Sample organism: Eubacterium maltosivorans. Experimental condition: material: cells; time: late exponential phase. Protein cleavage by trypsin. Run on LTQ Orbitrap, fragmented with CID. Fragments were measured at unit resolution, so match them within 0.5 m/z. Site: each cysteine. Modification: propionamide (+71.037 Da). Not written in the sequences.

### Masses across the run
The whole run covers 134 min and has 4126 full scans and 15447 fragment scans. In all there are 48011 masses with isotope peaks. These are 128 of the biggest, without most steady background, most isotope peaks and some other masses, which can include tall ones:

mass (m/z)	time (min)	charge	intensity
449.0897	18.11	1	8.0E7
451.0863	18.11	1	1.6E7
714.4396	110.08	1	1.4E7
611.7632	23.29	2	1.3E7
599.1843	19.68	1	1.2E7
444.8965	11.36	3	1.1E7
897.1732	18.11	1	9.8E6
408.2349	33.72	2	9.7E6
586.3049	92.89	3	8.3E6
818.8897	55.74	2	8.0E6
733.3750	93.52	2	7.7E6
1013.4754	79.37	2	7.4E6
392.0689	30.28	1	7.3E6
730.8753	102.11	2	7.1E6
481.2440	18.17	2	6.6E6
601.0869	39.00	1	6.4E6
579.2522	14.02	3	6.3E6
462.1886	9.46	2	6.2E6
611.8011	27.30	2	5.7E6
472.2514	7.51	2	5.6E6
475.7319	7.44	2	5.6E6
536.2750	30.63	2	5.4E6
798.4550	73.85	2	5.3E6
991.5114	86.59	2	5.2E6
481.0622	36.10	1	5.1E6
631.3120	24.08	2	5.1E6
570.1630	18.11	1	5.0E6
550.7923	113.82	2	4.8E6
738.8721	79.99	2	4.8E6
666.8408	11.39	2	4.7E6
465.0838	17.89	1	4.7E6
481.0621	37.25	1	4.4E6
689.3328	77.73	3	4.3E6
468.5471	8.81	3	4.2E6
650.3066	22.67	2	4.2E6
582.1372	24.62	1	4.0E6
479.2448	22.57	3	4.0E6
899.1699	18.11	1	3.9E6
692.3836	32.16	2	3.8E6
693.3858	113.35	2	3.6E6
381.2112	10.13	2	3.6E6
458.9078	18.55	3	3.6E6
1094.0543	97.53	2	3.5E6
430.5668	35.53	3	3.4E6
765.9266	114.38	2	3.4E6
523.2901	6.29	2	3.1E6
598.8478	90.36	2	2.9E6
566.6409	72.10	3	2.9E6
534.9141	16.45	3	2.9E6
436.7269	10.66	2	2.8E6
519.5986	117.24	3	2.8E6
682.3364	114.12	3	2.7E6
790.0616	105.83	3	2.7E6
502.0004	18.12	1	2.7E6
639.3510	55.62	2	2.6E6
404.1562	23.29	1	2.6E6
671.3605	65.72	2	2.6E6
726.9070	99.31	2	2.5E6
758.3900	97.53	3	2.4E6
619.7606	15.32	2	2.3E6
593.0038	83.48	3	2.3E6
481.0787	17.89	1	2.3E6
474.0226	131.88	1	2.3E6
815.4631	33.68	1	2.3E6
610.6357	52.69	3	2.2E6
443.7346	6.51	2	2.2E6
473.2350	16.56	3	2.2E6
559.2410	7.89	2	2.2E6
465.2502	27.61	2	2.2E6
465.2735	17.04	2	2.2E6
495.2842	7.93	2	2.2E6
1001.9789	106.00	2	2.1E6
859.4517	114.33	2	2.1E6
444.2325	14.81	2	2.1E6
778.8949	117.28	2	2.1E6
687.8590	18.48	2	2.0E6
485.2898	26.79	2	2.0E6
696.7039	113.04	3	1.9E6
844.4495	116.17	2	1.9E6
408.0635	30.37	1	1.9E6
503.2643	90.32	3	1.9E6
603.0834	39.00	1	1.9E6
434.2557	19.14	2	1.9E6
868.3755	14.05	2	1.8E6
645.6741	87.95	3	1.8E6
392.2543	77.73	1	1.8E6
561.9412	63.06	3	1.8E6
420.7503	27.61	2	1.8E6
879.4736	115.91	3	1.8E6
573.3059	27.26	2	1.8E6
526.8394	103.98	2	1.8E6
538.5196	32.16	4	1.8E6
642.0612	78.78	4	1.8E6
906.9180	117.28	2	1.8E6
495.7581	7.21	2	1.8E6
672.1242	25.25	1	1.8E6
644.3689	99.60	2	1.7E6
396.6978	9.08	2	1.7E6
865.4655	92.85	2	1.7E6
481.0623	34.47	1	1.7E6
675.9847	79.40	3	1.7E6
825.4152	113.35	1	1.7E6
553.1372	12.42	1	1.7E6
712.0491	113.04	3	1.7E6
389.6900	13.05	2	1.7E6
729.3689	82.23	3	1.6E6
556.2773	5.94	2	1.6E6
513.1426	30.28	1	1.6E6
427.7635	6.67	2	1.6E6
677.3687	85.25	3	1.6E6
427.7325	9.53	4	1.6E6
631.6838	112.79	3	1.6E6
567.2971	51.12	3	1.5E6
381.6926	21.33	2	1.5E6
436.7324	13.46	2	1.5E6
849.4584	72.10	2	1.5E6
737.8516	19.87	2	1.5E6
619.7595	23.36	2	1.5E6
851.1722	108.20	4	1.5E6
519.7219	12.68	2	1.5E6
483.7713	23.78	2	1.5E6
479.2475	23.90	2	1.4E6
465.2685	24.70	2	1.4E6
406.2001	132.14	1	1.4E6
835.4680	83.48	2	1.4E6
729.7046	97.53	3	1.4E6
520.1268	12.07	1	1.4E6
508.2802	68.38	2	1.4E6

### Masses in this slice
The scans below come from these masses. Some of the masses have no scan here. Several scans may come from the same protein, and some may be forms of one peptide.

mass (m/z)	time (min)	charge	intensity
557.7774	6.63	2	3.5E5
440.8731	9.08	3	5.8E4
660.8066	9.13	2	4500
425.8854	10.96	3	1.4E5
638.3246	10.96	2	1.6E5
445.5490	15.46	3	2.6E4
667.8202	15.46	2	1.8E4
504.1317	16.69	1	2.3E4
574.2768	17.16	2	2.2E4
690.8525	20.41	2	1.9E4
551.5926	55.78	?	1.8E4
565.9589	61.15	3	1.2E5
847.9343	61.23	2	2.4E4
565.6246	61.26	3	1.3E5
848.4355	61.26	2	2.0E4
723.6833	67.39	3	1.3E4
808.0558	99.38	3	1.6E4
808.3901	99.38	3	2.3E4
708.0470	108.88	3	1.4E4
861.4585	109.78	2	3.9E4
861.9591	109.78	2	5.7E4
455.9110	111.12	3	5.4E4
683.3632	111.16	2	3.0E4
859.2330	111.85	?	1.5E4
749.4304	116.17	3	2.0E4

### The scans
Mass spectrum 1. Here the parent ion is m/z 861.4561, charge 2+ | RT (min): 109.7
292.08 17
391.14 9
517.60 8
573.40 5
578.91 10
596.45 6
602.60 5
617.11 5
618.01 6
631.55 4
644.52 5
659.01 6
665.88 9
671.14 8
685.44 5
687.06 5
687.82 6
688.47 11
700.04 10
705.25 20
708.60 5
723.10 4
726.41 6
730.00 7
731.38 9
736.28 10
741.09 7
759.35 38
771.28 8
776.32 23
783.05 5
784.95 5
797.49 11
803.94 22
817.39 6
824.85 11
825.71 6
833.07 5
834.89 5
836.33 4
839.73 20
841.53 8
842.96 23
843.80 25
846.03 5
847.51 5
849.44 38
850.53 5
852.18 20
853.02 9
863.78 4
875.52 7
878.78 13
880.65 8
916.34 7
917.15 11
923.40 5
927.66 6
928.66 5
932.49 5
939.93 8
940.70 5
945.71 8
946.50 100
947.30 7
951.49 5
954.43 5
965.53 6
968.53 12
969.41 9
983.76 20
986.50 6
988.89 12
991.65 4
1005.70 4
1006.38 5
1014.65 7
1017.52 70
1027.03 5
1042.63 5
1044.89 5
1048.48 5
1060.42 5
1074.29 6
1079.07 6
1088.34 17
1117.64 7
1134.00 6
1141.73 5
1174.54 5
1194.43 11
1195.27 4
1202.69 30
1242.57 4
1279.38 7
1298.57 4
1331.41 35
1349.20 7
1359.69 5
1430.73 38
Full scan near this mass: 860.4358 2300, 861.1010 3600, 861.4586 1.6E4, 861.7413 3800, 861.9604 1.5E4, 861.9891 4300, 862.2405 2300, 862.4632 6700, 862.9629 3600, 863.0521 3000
Ion assignments:
292.08,b2
391.14,b3
573.40,y5
617.11,b5-NH3
705.25,b6
736.28,y6
759.35,b7-NH3
776.32,b7
849.44,y7
850.53,y7 13C
946.50,y8
947.30,y8 13C
986.50,b9
1017.52,y9
1202.69,y11
1430.73,y13
Matches:
1) YQVENAAPLYAEILK 99%
From: Protein-tyrosine-phosphatase (CPZ25_018965, A0A4P9CCE5)

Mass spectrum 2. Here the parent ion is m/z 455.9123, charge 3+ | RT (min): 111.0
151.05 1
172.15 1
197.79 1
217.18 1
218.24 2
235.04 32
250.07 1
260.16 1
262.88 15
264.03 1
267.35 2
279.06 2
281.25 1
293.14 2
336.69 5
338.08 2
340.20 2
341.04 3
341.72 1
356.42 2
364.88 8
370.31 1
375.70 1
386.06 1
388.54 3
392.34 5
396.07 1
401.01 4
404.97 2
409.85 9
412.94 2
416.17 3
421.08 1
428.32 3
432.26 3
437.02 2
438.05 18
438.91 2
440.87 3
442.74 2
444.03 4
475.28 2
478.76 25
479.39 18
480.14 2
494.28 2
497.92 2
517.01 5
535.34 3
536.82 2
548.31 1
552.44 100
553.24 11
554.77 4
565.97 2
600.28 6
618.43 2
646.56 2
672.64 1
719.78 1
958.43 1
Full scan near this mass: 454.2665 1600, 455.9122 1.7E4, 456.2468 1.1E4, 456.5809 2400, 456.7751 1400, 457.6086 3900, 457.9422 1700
Ion assignments:
235.04,a2
262.88,b2
336.69,y5 2+
401.01,y6 2+
428.32,y3-H2O
478.76,y8 2+
552.44,y9 2+
Matches:
1) DFFGVKPEWLK 99%
From: Protein-tyrosine-phosphatase (CPZ25_018965, A0A4P9CCE5)

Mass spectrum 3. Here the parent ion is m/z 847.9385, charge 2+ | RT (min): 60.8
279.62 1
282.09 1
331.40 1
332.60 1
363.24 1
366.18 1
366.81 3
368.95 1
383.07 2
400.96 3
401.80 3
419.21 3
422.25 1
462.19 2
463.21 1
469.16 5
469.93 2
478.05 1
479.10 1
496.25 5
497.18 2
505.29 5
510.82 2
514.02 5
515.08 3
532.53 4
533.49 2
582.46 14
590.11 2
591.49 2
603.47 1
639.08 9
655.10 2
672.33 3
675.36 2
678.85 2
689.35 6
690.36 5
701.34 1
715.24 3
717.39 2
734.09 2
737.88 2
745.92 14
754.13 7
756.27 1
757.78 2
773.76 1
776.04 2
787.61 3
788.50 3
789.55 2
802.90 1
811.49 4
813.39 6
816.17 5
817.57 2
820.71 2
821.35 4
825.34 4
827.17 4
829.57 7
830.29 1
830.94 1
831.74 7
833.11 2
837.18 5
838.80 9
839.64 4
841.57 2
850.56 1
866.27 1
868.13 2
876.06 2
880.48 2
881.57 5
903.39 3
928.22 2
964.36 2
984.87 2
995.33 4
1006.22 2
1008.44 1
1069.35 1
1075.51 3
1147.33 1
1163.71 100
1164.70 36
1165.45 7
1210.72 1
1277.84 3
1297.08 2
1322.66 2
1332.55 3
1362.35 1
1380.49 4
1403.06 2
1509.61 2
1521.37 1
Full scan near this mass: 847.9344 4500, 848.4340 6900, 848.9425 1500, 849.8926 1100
Ion assignments:
419.21,b4
532.53,b5
582.46,y10 2+
639.08,y11 2+
754.13,y13 2+
838.80,parent-H2O 2+
1163.71,y10
1164.70,y10 13C
Matches:
1) TSETIPYDVVKESAR 99%
From: Foldase (CPZ25_006160, A0A4P9C627)

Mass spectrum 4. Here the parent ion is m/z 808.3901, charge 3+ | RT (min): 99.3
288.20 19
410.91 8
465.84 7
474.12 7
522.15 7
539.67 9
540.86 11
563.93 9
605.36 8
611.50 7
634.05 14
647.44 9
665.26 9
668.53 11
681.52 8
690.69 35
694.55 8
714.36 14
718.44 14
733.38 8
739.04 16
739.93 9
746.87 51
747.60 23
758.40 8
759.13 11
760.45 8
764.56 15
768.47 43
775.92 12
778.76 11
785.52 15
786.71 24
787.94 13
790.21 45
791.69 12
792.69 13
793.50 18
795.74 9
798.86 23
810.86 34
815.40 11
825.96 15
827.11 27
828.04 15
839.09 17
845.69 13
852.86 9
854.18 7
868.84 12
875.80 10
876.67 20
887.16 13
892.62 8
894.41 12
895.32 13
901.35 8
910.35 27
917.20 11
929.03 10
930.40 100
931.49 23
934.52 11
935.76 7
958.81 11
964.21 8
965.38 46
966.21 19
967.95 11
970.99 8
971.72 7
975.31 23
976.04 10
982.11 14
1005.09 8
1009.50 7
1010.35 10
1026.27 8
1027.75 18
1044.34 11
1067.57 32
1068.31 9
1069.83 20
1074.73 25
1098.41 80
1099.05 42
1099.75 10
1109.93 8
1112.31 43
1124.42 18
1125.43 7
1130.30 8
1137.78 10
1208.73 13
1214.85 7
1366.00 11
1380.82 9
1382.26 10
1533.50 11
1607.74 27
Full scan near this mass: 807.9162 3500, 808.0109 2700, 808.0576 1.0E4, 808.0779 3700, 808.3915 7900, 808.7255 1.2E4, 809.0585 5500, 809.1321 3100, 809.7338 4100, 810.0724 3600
Ion assignments:
288.20,y2
465.84,y8 2+
474.12,y4
522.15,y9 2+
681.52,b13-H2O 2+
690.69,b13 2+
694.55,y19 3+
718.44,y6
733.38,b6
746.87,b14 2+
747.60,y14 2+
815.40,y7
845.69,y16 2+
852.86,b16 2+
910.35,y17 2+
930.40,y8
931.49,y8 13C
975.31,b18 2+
1010.35,b19 2+
1068.31,b20 2+
1098.41,y20 2+
1124.42,b21 2+
1208.73,b11
1607.74,b15
Matches:
1) LLDFDEPVHAAGNIDPEDADIR picked at isotope +1 98%
From: ABC transporter ATP-binding protein/permease (CPZ25_006135, A0A4P9C6B4)

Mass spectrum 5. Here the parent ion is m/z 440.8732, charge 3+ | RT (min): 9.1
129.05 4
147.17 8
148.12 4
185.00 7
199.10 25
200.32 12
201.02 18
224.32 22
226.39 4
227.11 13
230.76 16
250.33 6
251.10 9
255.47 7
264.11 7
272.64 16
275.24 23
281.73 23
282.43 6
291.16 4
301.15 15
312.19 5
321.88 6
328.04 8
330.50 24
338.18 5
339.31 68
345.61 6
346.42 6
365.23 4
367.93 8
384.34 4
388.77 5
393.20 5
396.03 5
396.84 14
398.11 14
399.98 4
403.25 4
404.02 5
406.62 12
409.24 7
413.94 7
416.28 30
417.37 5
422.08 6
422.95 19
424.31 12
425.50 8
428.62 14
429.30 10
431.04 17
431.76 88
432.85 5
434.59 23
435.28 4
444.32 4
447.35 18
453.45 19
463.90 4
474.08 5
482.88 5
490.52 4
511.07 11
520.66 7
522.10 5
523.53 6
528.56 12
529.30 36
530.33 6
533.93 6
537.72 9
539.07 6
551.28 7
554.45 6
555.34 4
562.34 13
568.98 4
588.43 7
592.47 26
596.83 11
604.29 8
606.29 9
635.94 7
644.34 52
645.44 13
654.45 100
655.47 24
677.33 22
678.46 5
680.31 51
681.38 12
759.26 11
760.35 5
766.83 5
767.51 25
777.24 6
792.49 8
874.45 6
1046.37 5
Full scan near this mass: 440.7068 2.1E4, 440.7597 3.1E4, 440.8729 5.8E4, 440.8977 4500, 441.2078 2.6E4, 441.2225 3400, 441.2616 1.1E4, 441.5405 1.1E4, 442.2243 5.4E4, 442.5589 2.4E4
Ion assignments:
147.17,y1
224.32,y4 2+
275.24,y2
281.73,y5 2+
301.15,b2
339.31,y6 2+
396.84,y7 2+
398.11,b3-H2O
416.28,b3
417.37,b3 13C
447.35,y4
453.45,y8 2+
511.07,y9 2+
529.30,b4
530.33,b4 13C
562.34,y5
592.47,y10 2+
644.34,b5
645.44,b5 13C
677.33,y6
678.46,y6 13C
759.26,b6
760.35,b6 13C
792.49,y7
874.45,b7
1046.37,b9
Matches:
1) HYDIDDDTAKK 99%
From: Phosphoglycolate phosphatase (CPZ25_018625, A0A4P9CCE0)

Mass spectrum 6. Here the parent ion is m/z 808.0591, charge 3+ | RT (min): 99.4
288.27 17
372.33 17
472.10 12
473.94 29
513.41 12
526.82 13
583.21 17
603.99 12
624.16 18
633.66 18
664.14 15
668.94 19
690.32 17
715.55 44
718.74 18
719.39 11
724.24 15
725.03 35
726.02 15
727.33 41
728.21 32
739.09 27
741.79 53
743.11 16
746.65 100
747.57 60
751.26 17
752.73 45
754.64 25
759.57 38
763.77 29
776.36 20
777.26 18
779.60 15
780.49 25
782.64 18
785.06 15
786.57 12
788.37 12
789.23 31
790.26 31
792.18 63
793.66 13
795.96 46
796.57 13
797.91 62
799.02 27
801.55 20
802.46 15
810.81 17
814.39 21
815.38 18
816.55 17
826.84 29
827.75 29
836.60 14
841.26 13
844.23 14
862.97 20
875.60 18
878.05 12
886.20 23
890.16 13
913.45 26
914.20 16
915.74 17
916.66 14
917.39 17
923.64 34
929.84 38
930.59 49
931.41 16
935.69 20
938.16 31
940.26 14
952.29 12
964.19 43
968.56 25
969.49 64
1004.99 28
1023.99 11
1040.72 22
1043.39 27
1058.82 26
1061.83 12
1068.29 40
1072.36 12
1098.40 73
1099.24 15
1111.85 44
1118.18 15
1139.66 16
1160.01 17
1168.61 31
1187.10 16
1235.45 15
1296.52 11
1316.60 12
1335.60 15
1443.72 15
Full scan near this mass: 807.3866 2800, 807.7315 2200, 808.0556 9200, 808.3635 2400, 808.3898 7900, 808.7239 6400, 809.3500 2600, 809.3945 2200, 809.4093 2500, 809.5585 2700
Ion assignments:
288.27,y2
633.66,b12 2+
715.55,b6-H2O
930.59,y8
931.41,y8 13C
1068.29,b20 2+
1098.40,y20 2+
1139.66,y10-H2O
Matches:
1) LLDFDEPVHAAGNIDPEDADIR 99%
From: ABC transporter ATP-binding protein/permease (CPZ25_006135, A0A4P9C6B4)

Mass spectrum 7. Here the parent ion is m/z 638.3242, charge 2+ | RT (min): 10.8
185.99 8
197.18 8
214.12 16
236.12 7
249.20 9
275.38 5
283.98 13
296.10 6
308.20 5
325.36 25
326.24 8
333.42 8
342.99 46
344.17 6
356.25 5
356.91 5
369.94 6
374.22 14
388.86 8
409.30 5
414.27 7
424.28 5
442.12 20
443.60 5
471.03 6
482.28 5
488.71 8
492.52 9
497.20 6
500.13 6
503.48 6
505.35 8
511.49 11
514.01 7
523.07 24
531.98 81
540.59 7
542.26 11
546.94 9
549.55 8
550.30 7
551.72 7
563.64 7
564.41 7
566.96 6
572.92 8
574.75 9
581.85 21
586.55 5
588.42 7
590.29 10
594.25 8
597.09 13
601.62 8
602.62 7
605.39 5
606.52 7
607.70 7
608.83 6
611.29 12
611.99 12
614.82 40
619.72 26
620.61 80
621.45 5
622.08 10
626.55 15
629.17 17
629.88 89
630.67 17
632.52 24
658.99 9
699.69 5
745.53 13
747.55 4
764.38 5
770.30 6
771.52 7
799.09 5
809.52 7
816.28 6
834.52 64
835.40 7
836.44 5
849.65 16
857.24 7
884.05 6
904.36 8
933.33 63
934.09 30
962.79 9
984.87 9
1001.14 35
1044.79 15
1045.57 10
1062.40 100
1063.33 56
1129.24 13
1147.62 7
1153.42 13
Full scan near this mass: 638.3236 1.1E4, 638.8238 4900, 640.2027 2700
Ion assignments:
185.99,a2
197.18,b2-NH3
214.12,b2
342.99,b3
356.25,y3-H2O
374.22,y3
414.27,a4
442.12,b4
531.98,y9 2+
629.17,parent-H2O 2+
816.28,y7-H2O
834.52,y7
835.40,y7 13C
933.33,y8
1001.14,b9
1062.40,y9
1063.33,y9 13C
1129.24,b10
Matches:
1) NVEVSDEEVKK 99%
From: Foldase (CPZ25_006160, A0A4P9C627)

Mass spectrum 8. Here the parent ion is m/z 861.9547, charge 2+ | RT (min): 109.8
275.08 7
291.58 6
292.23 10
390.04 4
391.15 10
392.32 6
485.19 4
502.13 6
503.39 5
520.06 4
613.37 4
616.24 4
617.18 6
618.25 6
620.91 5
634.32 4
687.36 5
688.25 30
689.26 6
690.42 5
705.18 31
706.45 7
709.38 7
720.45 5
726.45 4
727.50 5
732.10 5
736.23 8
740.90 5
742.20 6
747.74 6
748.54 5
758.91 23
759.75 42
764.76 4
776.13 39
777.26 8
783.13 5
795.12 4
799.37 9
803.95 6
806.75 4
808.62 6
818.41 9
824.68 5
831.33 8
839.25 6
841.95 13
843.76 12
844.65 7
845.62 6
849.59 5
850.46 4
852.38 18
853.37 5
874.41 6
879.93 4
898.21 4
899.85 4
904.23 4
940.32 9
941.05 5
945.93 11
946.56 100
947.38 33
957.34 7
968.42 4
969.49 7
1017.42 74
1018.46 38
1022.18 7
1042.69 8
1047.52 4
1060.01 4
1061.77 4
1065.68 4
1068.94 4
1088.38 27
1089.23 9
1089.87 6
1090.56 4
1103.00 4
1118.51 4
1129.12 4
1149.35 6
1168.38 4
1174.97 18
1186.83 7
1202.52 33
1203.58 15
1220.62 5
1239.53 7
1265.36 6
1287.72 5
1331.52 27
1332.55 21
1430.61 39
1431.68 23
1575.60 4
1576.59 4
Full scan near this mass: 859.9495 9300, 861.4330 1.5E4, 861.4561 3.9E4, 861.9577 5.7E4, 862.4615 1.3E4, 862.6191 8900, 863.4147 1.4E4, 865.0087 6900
Ion assignments:
275.08,b2-NH3
292.23,b2
391.15,b3
485.19,y4-NH3
520.06,b4
616.24,b5-H2O
617.18,b5-NH3
634.32,b5
688.25,b6-NH3
689.26,b6-NH3 13C
705.18,b6
736.23,y6
776.13,b7
777.26,b7 13C
831.33,y7-H2O
852.38,parent-H2O 2+
946.56,y8
947.38,y8 13C
968.42,b9-H2O
1017.42,y9
1018.46,y9 13C
1088.38,y10
1089.23,y10 13C
1149.35,b10
1202.52,y11
1203.58,y11 13C
1220.62,b11
1331.52,y12
1430.61,y13
1431.68,y13 13C
1575.60,b14
1576.59,b14 13C
Matches:
1) YQVENAAPLYAEILK picked at isotope +1 99%
From: Protein-tyrosine-phosphatase (CPZ25_018965, A0A4P9CCE5)

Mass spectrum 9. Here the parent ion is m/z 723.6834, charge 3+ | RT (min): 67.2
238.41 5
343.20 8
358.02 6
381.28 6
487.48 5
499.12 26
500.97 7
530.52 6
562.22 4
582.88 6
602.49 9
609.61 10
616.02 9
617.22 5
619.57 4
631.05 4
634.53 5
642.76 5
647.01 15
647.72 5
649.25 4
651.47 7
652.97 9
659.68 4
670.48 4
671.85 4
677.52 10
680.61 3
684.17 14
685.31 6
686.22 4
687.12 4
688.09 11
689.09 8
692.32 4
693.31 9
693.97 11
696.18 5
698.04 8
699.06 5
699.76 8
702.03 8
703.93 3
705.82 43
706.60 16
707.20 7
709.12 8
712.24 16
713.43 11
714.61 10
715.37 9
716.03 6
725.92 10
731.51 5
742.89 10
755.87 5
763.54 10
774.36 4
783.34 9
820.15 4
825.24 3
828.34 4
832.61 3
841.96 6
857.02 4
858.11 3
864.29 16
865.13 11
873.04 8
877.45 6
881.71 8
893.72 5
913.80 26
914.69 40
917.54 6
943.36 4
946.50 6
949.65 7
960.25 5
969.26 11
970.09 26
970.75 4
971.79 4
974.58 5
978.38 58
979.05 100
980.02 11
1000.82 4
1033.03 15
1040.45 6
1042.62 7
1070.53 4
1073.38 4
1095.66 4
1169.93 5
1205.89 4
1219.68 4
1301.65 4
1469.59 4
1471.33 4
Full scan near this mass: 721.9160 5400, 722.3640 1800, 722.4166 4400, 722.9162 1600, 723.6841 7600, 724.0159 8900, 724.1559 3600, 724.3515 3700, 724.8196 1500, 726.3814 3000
Ion assignments:
343.20,b3
602.49,y5
634.53,y10 2+
652.97,y16 3+
693.97,b12-H2O 2+
763.54,y12 2+
841.96,b14 2+
864.29,y14 2+
913.80,y15 2+
978.38,y16 2+
1040.45,y8
Matches:
1) NVEVSDEEVKKFYDENPK 99%
From: Foldase (CPZ25_006160, A0A4P9C627)

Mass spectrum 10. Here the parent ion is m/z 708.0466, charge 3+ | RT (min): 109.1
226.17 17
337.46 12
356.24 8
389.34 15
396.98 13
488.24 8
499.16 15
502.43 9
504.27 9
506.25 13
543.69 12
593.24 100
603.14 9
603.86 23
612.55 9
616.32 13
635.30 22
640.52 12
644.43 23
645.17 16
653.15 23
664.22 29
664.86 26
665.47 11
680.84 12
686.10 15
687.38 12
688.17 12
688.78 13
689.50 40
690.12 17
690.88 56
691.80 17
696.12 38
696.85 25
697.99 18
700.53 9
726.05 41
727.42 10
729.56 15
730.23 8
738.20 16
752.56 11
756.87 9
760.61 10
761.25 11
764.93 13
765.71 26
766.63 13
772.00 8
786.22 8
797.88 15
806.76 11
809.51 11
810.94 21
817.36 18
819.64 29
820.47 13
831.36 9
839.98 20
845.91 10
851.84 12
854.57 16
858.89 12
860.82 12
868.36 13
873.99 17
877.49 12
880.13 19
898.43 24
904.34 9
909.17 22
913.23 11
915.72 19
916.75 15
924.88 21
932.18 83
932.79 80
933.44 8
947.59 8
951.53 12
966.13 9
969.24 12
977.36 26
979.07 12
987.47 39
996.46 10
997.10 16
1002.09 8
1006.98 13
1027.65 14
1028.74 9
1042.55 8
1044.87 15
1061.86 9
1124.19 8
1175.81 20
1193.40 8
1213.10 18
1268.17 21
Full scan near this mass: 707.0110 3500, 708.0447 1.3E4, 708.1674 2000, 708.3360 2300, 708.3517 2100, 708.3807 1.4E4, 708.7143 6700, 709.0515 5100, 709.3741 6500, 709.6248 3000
Ion assignments:
389.34,b3
502.43,b4
506.25,y4
593.24,y5
689.50,y6-NH3
696.12,y12 2+
760.61,y13 2+
765.71,b13 2+
819.64,y7
820.47,y7 13C
932.18,y16 2+
996.46,y17 2+
1042.55,b9-H2O
1175.81,y10 or b10
Matches:
1) MQEITKESIDKILSAYPR 99%
From: NAD(P)H-dependent oxidoreductase subunit E (CPZ25_002040, A0A4P9C647)

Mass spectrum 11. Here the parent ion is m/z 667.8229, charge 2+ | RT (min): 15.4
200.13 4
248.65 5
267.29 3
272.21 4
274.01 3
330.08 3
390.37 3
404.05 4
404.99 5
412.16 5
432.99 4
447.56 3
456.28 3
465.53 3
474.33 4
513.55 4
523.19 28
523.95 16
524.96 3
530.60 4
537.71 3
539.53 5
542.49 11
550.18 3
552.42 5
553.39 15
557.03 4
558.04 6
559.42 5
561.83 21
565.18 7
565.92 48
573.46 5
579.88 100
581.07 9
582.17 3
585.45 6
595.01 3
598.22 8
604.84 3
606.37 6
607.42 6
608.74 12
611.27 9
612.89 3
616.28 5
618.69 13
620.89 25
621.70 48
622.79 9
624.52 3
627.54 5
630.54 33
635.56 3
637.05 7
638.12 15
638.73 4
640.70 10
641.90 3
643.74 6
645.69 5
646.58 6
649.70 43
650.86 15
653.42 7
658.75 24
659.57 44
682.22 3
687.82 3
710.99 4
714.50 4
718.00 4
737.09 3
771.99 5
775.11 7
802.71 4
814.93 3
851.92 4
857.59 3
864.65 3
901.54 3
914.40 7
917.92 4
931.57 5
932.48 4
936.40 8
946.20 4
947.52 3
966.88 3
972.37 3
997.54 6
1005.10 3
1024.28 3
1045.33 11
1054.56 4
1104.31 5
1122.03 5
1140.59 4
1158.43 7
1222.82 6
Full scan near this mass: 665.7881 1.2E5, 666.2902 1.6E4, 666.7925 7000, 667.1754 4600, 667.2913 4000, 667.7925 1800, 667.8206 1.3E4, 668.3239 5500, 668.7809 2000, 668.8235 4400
Ion assignments:
272.21,y3-H2O
523.19,b9 2+
561.83,y10 2+
579.88,b10 2+
618.69,y11 2+
630.54,b11 2+
658.75,parent-H2O 2+
931.57,b8
936.40,y8
1045.33,b9
1140.59,b10-H2O
1158.43,b10
Matches:
1) VLGEEHHENITG 98%
From: PRC-barrel domain-containing protein (CPZ25_008960, A0A4P9C7N3)

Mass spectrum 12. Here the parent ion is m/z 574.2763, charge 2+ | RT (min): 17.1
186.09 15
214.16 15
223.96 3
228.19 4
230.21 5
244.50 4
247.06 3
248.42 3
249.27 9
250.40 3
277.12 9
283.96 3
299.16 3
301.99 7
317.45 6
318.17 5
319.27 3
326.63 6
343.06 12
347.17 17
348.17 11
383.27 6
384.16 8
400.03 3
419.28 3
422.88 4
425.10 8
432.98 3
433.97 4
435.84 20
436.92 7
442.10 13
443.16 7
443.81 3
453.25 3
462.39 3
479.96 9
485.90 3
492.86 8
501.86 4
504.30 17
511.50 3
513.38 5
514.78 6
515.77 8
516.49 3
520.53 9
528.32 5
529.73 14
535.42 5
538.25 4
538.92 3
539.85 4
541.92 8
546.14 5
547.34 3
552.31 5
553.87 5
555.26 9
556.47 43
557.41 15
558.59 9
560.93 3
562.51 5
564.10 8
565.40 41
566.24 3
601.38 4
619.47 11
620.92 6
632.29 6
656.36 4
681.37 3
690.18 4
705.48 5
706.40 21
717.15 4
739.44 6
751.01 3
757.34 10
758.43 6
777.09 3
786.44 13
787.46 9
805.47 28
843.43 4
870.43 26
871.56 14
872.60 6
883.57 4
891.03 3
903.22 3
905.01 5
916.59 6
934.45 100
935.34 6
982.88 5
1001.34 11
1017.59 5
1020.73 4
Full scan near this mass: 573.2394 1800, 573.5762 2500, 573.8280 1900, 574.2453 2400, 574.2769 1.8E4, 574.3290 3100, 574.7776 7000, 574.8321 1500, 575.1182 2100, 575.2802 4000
Relative to scan 7, this peptide measures about 128.10 Da lighter. The peaks in common include scan 7's b2, b3, b4 and b9. Shifted by that mass: that scan's y7 to 706.40 (y6 here), y8 to 805.47 (y7 here), y9 to 934.45 (y8 here).
Ion assignments:
186.09,a2
214.16,b2
228.19,y2-H2O
343.06,b3
442.10,b4
504.30,y4
565.40,parent-H2O 2+
601.38,y5-H2O
619.47,y5
706.40,y6
805.47,y7
934.45,y8
935.34,y8 13C
1001.34,b9
Matches:
1) NVEVSDEEVK 99%
From: Foldase (CPZ25_006160, A0A4P9C627)

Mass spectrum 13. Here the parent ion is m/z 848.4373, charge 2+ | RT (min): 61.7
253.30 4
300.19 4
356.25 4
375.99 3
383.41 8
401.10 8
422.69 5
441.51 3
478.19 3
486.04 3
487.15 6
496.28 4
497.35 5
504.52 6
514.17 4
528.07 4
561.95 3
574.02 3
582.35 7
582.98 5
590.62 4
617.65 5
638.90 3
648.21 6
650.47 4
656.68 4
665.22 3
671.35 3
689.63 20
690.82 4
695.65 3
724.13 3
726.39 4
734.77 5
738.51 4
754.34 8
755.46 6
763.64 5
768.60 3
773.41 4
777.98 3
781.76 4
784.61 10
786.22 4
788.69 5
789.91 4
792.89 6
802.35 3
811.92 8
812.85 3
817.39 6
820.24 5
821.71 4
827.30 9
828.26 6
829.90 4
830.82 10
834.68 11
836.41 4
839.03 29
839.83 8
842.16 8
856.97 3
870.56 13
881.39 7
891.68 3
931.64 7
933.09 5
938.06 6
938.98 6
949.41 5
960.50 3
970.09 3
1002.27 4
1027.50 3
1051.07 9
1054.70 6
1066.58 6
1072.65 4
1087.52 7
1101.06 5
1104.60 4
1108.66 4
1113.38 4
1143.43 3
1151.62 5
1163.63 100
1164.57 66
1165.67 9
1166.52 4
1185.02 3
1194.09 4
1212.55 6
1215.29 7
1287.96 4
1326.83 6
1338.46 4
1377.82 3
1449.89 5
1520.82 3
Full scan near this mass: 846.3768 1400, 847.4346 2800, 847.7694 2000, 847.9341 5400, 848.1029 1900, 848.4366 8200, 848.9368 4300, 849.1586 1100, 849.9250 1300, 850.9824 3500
Ion assignments:
300.19,b3-H2O
401.10,b4-H2O
514.17,b5-H2O
671.35,y6-H2O
689.63,y12 2+ or y6
754.34,y13 2+
839.03,parent-H2O 2+
1066.58,y9
1087.52,b10-H2O
1163.63,y10
1164.57,y10 13C
1377.82,y12
1520.82,b14
Matches:
1) TSETIPYDVVKESAR picked at isotope +1 99%
From: Foldase (CPZ25_006160, A0A4P9C627)

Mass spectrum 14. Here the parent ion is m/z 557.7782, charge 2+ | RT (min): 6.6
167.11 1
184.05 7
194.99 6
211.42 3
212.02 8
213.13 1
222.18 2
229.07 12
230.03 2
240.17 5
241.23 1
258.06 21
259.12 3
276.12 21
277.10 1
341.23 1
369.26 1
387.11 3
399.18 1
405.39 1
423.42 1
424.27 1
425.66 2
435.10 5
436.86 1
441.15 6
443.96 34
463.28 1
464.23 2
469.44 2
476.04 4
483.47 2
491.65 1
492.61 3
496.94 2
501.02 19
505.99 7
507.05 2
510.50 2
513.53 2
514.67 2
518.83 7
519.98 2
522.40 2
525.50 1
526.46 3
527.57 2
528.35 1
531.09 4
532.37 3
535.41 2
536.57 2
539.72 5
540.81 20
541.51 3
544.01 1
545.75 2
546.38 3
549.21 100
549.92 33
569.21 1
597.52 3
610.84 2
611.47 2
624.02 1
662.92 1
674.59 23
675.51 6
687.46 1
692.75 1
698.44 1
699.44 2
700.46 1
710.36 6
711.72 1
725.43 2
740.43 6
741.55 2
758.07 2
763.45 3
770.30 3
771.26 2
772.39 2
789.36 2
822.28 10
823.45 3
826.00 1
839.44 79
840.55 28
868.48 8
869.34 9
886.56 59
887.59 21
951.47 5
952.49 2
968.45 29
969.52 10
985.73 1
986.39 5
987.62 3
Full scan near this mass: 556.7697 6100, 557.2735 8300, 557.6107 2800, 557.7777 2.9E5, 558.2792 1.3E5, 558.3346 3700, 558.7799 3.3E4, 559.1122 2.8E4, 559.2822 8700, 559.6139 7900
Ion assignments:
212.02,b2-NH3
229.07,b2
258.06,y2-H2O
276.12,y2
441.15,b4
443.96,y7 2+
501.02,y8 2+
549.21,parent-H2O 2+
710.36,b6
822.28,b7-NH3
823.45,b7-NH3 13C
839.44,b7
840.55,b7 13C
868.48,y7-H2O
886.56,y7
887.59,y7 13C
951.47,b8-NH3
952.49,b8-NH3 13C
968.45,b8
969.52,b8 13C
Matches:
1) NNPDRLEEK 99%
From: Large ribosomal subunit protein bL33 (rpmG, A0A4P9CC45)

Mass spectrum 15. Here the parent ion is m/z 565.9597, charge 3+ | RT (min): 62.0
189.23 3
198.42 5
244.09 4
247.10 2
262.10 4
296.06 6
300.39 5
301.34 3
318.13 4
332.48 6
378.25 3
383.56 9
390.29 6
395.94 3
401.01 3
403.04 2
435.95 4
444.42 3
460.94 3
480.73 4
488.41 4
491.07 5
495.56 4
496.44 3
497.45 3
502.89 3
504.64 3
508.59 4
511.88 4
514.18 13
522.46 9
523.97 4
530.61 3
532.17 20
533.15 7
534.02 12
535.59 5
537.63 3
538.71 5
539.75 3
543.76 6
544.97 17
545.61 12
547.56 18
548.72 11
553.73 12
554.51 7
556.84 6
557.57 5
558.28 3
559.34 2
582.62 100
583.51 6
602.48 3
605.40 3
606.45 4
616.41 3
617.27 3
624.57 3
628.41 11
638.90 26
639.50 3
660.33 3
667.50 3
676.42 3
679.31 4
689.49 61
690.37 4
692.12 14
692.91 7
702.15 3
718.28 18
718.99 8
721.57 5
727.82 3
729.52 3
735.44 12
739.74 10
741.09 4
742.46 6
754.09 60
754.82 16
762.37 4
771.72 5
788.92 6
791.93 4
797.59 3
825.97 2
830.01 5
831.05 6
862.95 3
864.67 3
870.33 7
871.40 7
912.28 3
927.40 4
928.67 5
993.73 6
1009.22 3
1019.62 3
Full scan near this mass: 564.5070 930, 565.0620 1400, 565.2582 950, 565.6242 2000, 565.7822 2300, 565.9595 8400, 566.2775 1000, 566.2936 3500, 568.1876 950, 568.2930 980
Ion assignments:
189.23,b2
318.13,b3
514.18,b5-H2O
532.17,b5
533.15,b5 13C
534.02,y9 2+
553.73,b10 2+
582.62,y10 2+
638.90,y11 2+
689.49,y6 or y12 2+
754.09,y13 2+
Matches:
1) TSETIPYDVVKESAR picked at isotope +1 99%
From: Foldase (CPZ25_006160, A0A4P9C627)

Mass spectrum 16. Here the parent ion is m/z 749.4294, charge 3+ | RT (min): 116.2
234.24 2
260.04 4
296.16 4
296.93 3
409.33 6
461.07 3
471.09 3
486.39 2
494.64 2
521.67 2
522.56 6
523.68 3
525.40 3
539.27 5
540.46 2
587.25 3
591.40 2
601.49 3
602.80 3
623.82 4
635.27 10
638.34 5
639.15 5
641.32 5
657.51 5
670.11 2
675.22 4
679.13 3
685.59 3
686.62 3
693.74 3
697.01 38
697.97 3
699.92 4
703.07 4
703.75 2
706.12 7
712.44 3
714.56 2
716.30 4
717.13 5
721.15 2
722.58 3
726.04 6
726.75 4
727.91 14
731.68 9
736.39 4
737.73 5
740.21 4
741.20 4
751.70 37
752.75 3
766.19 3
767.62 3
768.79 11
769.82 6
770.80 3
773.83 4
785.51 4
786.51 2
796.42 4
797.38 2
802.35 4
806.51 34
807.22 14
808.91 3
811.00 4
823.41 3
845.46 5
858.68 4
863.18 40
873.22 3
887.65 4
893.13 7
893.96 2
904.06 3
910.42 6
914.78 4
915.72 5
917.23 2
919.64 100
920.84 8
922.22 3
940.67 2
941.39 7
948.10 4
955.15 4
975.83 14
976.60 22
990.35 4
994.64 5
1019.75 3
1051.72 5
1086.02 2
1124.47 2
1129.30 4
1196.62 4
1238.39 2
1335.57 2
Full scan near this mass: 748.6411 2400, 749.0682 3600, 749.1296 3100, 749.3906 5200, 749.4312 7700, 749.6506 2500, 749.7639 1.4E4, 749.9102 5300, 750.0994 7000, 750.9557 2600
Ion assignments:
296.16,b3
409.33,b4
635.27,b6
697.01,y18 3+
806.51,y14 2+
858.68,y7
863.18,y15 2+
919.64,y16 2+
975.83,y17 2+
Matches:
1) ASHILLPSEQQAIDIIKEIK 99%
From: Foldase (CPZ25_006160, A0A4P9C627)

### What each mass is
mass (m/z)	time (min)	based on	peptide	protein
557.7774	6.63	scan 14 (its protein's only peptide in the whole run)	NNPDRLEEK	rpmG (rests on one peptide)
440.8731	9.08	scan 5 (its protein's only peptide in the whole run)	HYDIDDDTAKK	Phosphoglycolate phosphatase (A0A4P9CCE0) (rests on one peptide)
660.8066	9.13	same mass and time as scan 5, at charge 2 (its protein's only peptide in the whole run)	HYDIDDDTAKK	Phosphoglycolate phosphatase (A0A4P9CCE0) (rests on one peptide)
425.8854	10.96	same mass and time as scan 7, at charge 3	NVEVSDEEVKK	Foldase (A0A4P9C627)
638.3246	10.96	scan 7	NVEVSDEEVKK	Foldase (A0A4P9C627)
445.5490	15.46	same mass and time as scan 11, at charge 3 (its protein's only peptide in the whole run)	VLGEEHHENITG	PRC-barrel domain-containing protein (A0A4P9C7N3) (rests on one peptide)
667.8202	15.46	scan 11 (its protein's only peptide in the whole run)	VLGEEHHENITG	PRC-barrel domain-containing protein (A0A4P9C7N3) (rests on one peptide)
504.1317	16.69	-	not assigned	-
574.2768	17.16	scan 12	NVEVSDEEVK	Foldase (A0A4P9C627)
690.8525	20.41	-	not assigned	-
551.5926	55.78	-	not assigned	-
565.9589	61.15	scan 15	TSETIPYDVVKESAR picked at isotope +1	Foldase (A0A4P9C627)
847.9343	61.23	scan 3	TSETIPYDVVKESAR	Foldase (A0A4P9C627)
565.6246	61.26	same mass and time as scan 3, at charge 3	TSETIPYDVVKESAR	Foldase (A0A4P9C627)
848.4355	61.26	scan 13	TSETIPYDVVKESAR picked at isotope +1	Foldase (A0A4P9C627)
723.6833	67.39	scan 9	NVEVSDEEVKKFYDENPK	Foldase (A0A4P9C627)
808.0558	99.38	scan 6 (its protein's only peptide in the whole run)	LLDFDEPVHAAGNIDPEDADIR	ABC transporter ATP-binding protein/permease (A0A4P9C6B4) (rests on one peptide)
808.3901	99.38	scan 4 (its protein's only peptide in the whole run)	LLDFDEPVHAAGNIDPEDADIR picked at isotope +1	ABC transporter ATP-binding protein/permease (A0A4P9C6B4) (rests on one peptide)
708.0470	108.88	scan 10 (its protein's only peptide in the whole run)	MQEITKESIDKILSAYPR	NAD(P)H-dependent oxidoreductase subunit E (A0A4P9C647) (rests on one peptide)
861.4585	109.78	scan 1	YQVENAAPLYAEILK	Protein-tyrosine-phosphatase (A0A4P9CCE5)
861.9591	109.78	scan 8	YQVENAAPLYAEILK picked at isotope +1	Protein-tyrosine-phosphatase (A0A4P9CCE5)
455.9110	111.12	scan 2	DFFGVKPEWLK	Protein-tyrosine-phosphatase (A0A4P9CCE5)
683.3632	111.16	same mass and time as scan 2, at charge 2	DFFGVKPEWLK	Protein-tyrosine-phosphatase (A0A4P9CCE5)
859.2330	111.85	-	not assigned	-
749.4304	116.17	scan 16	ASHILLPSEQQAIDIIKEIK	Foldase (A0A4P9C627)

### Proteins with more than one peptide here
- Scans 1, 2 and 8: 2 peptides of Protein-tyrosine-phosphatase (CPZ25_018965, A0A4P9CCE5). These scans cover residues 179-193 and 271-281 of its 322 residues.
- Scans 3, 7, 9, 12, 13, 15 and 16: 5 peptides of Foldase (CPZ25_006160, A0A4P9C627). These scans cover residues 91-108, 118-137 and 207-221 of its 253 residues.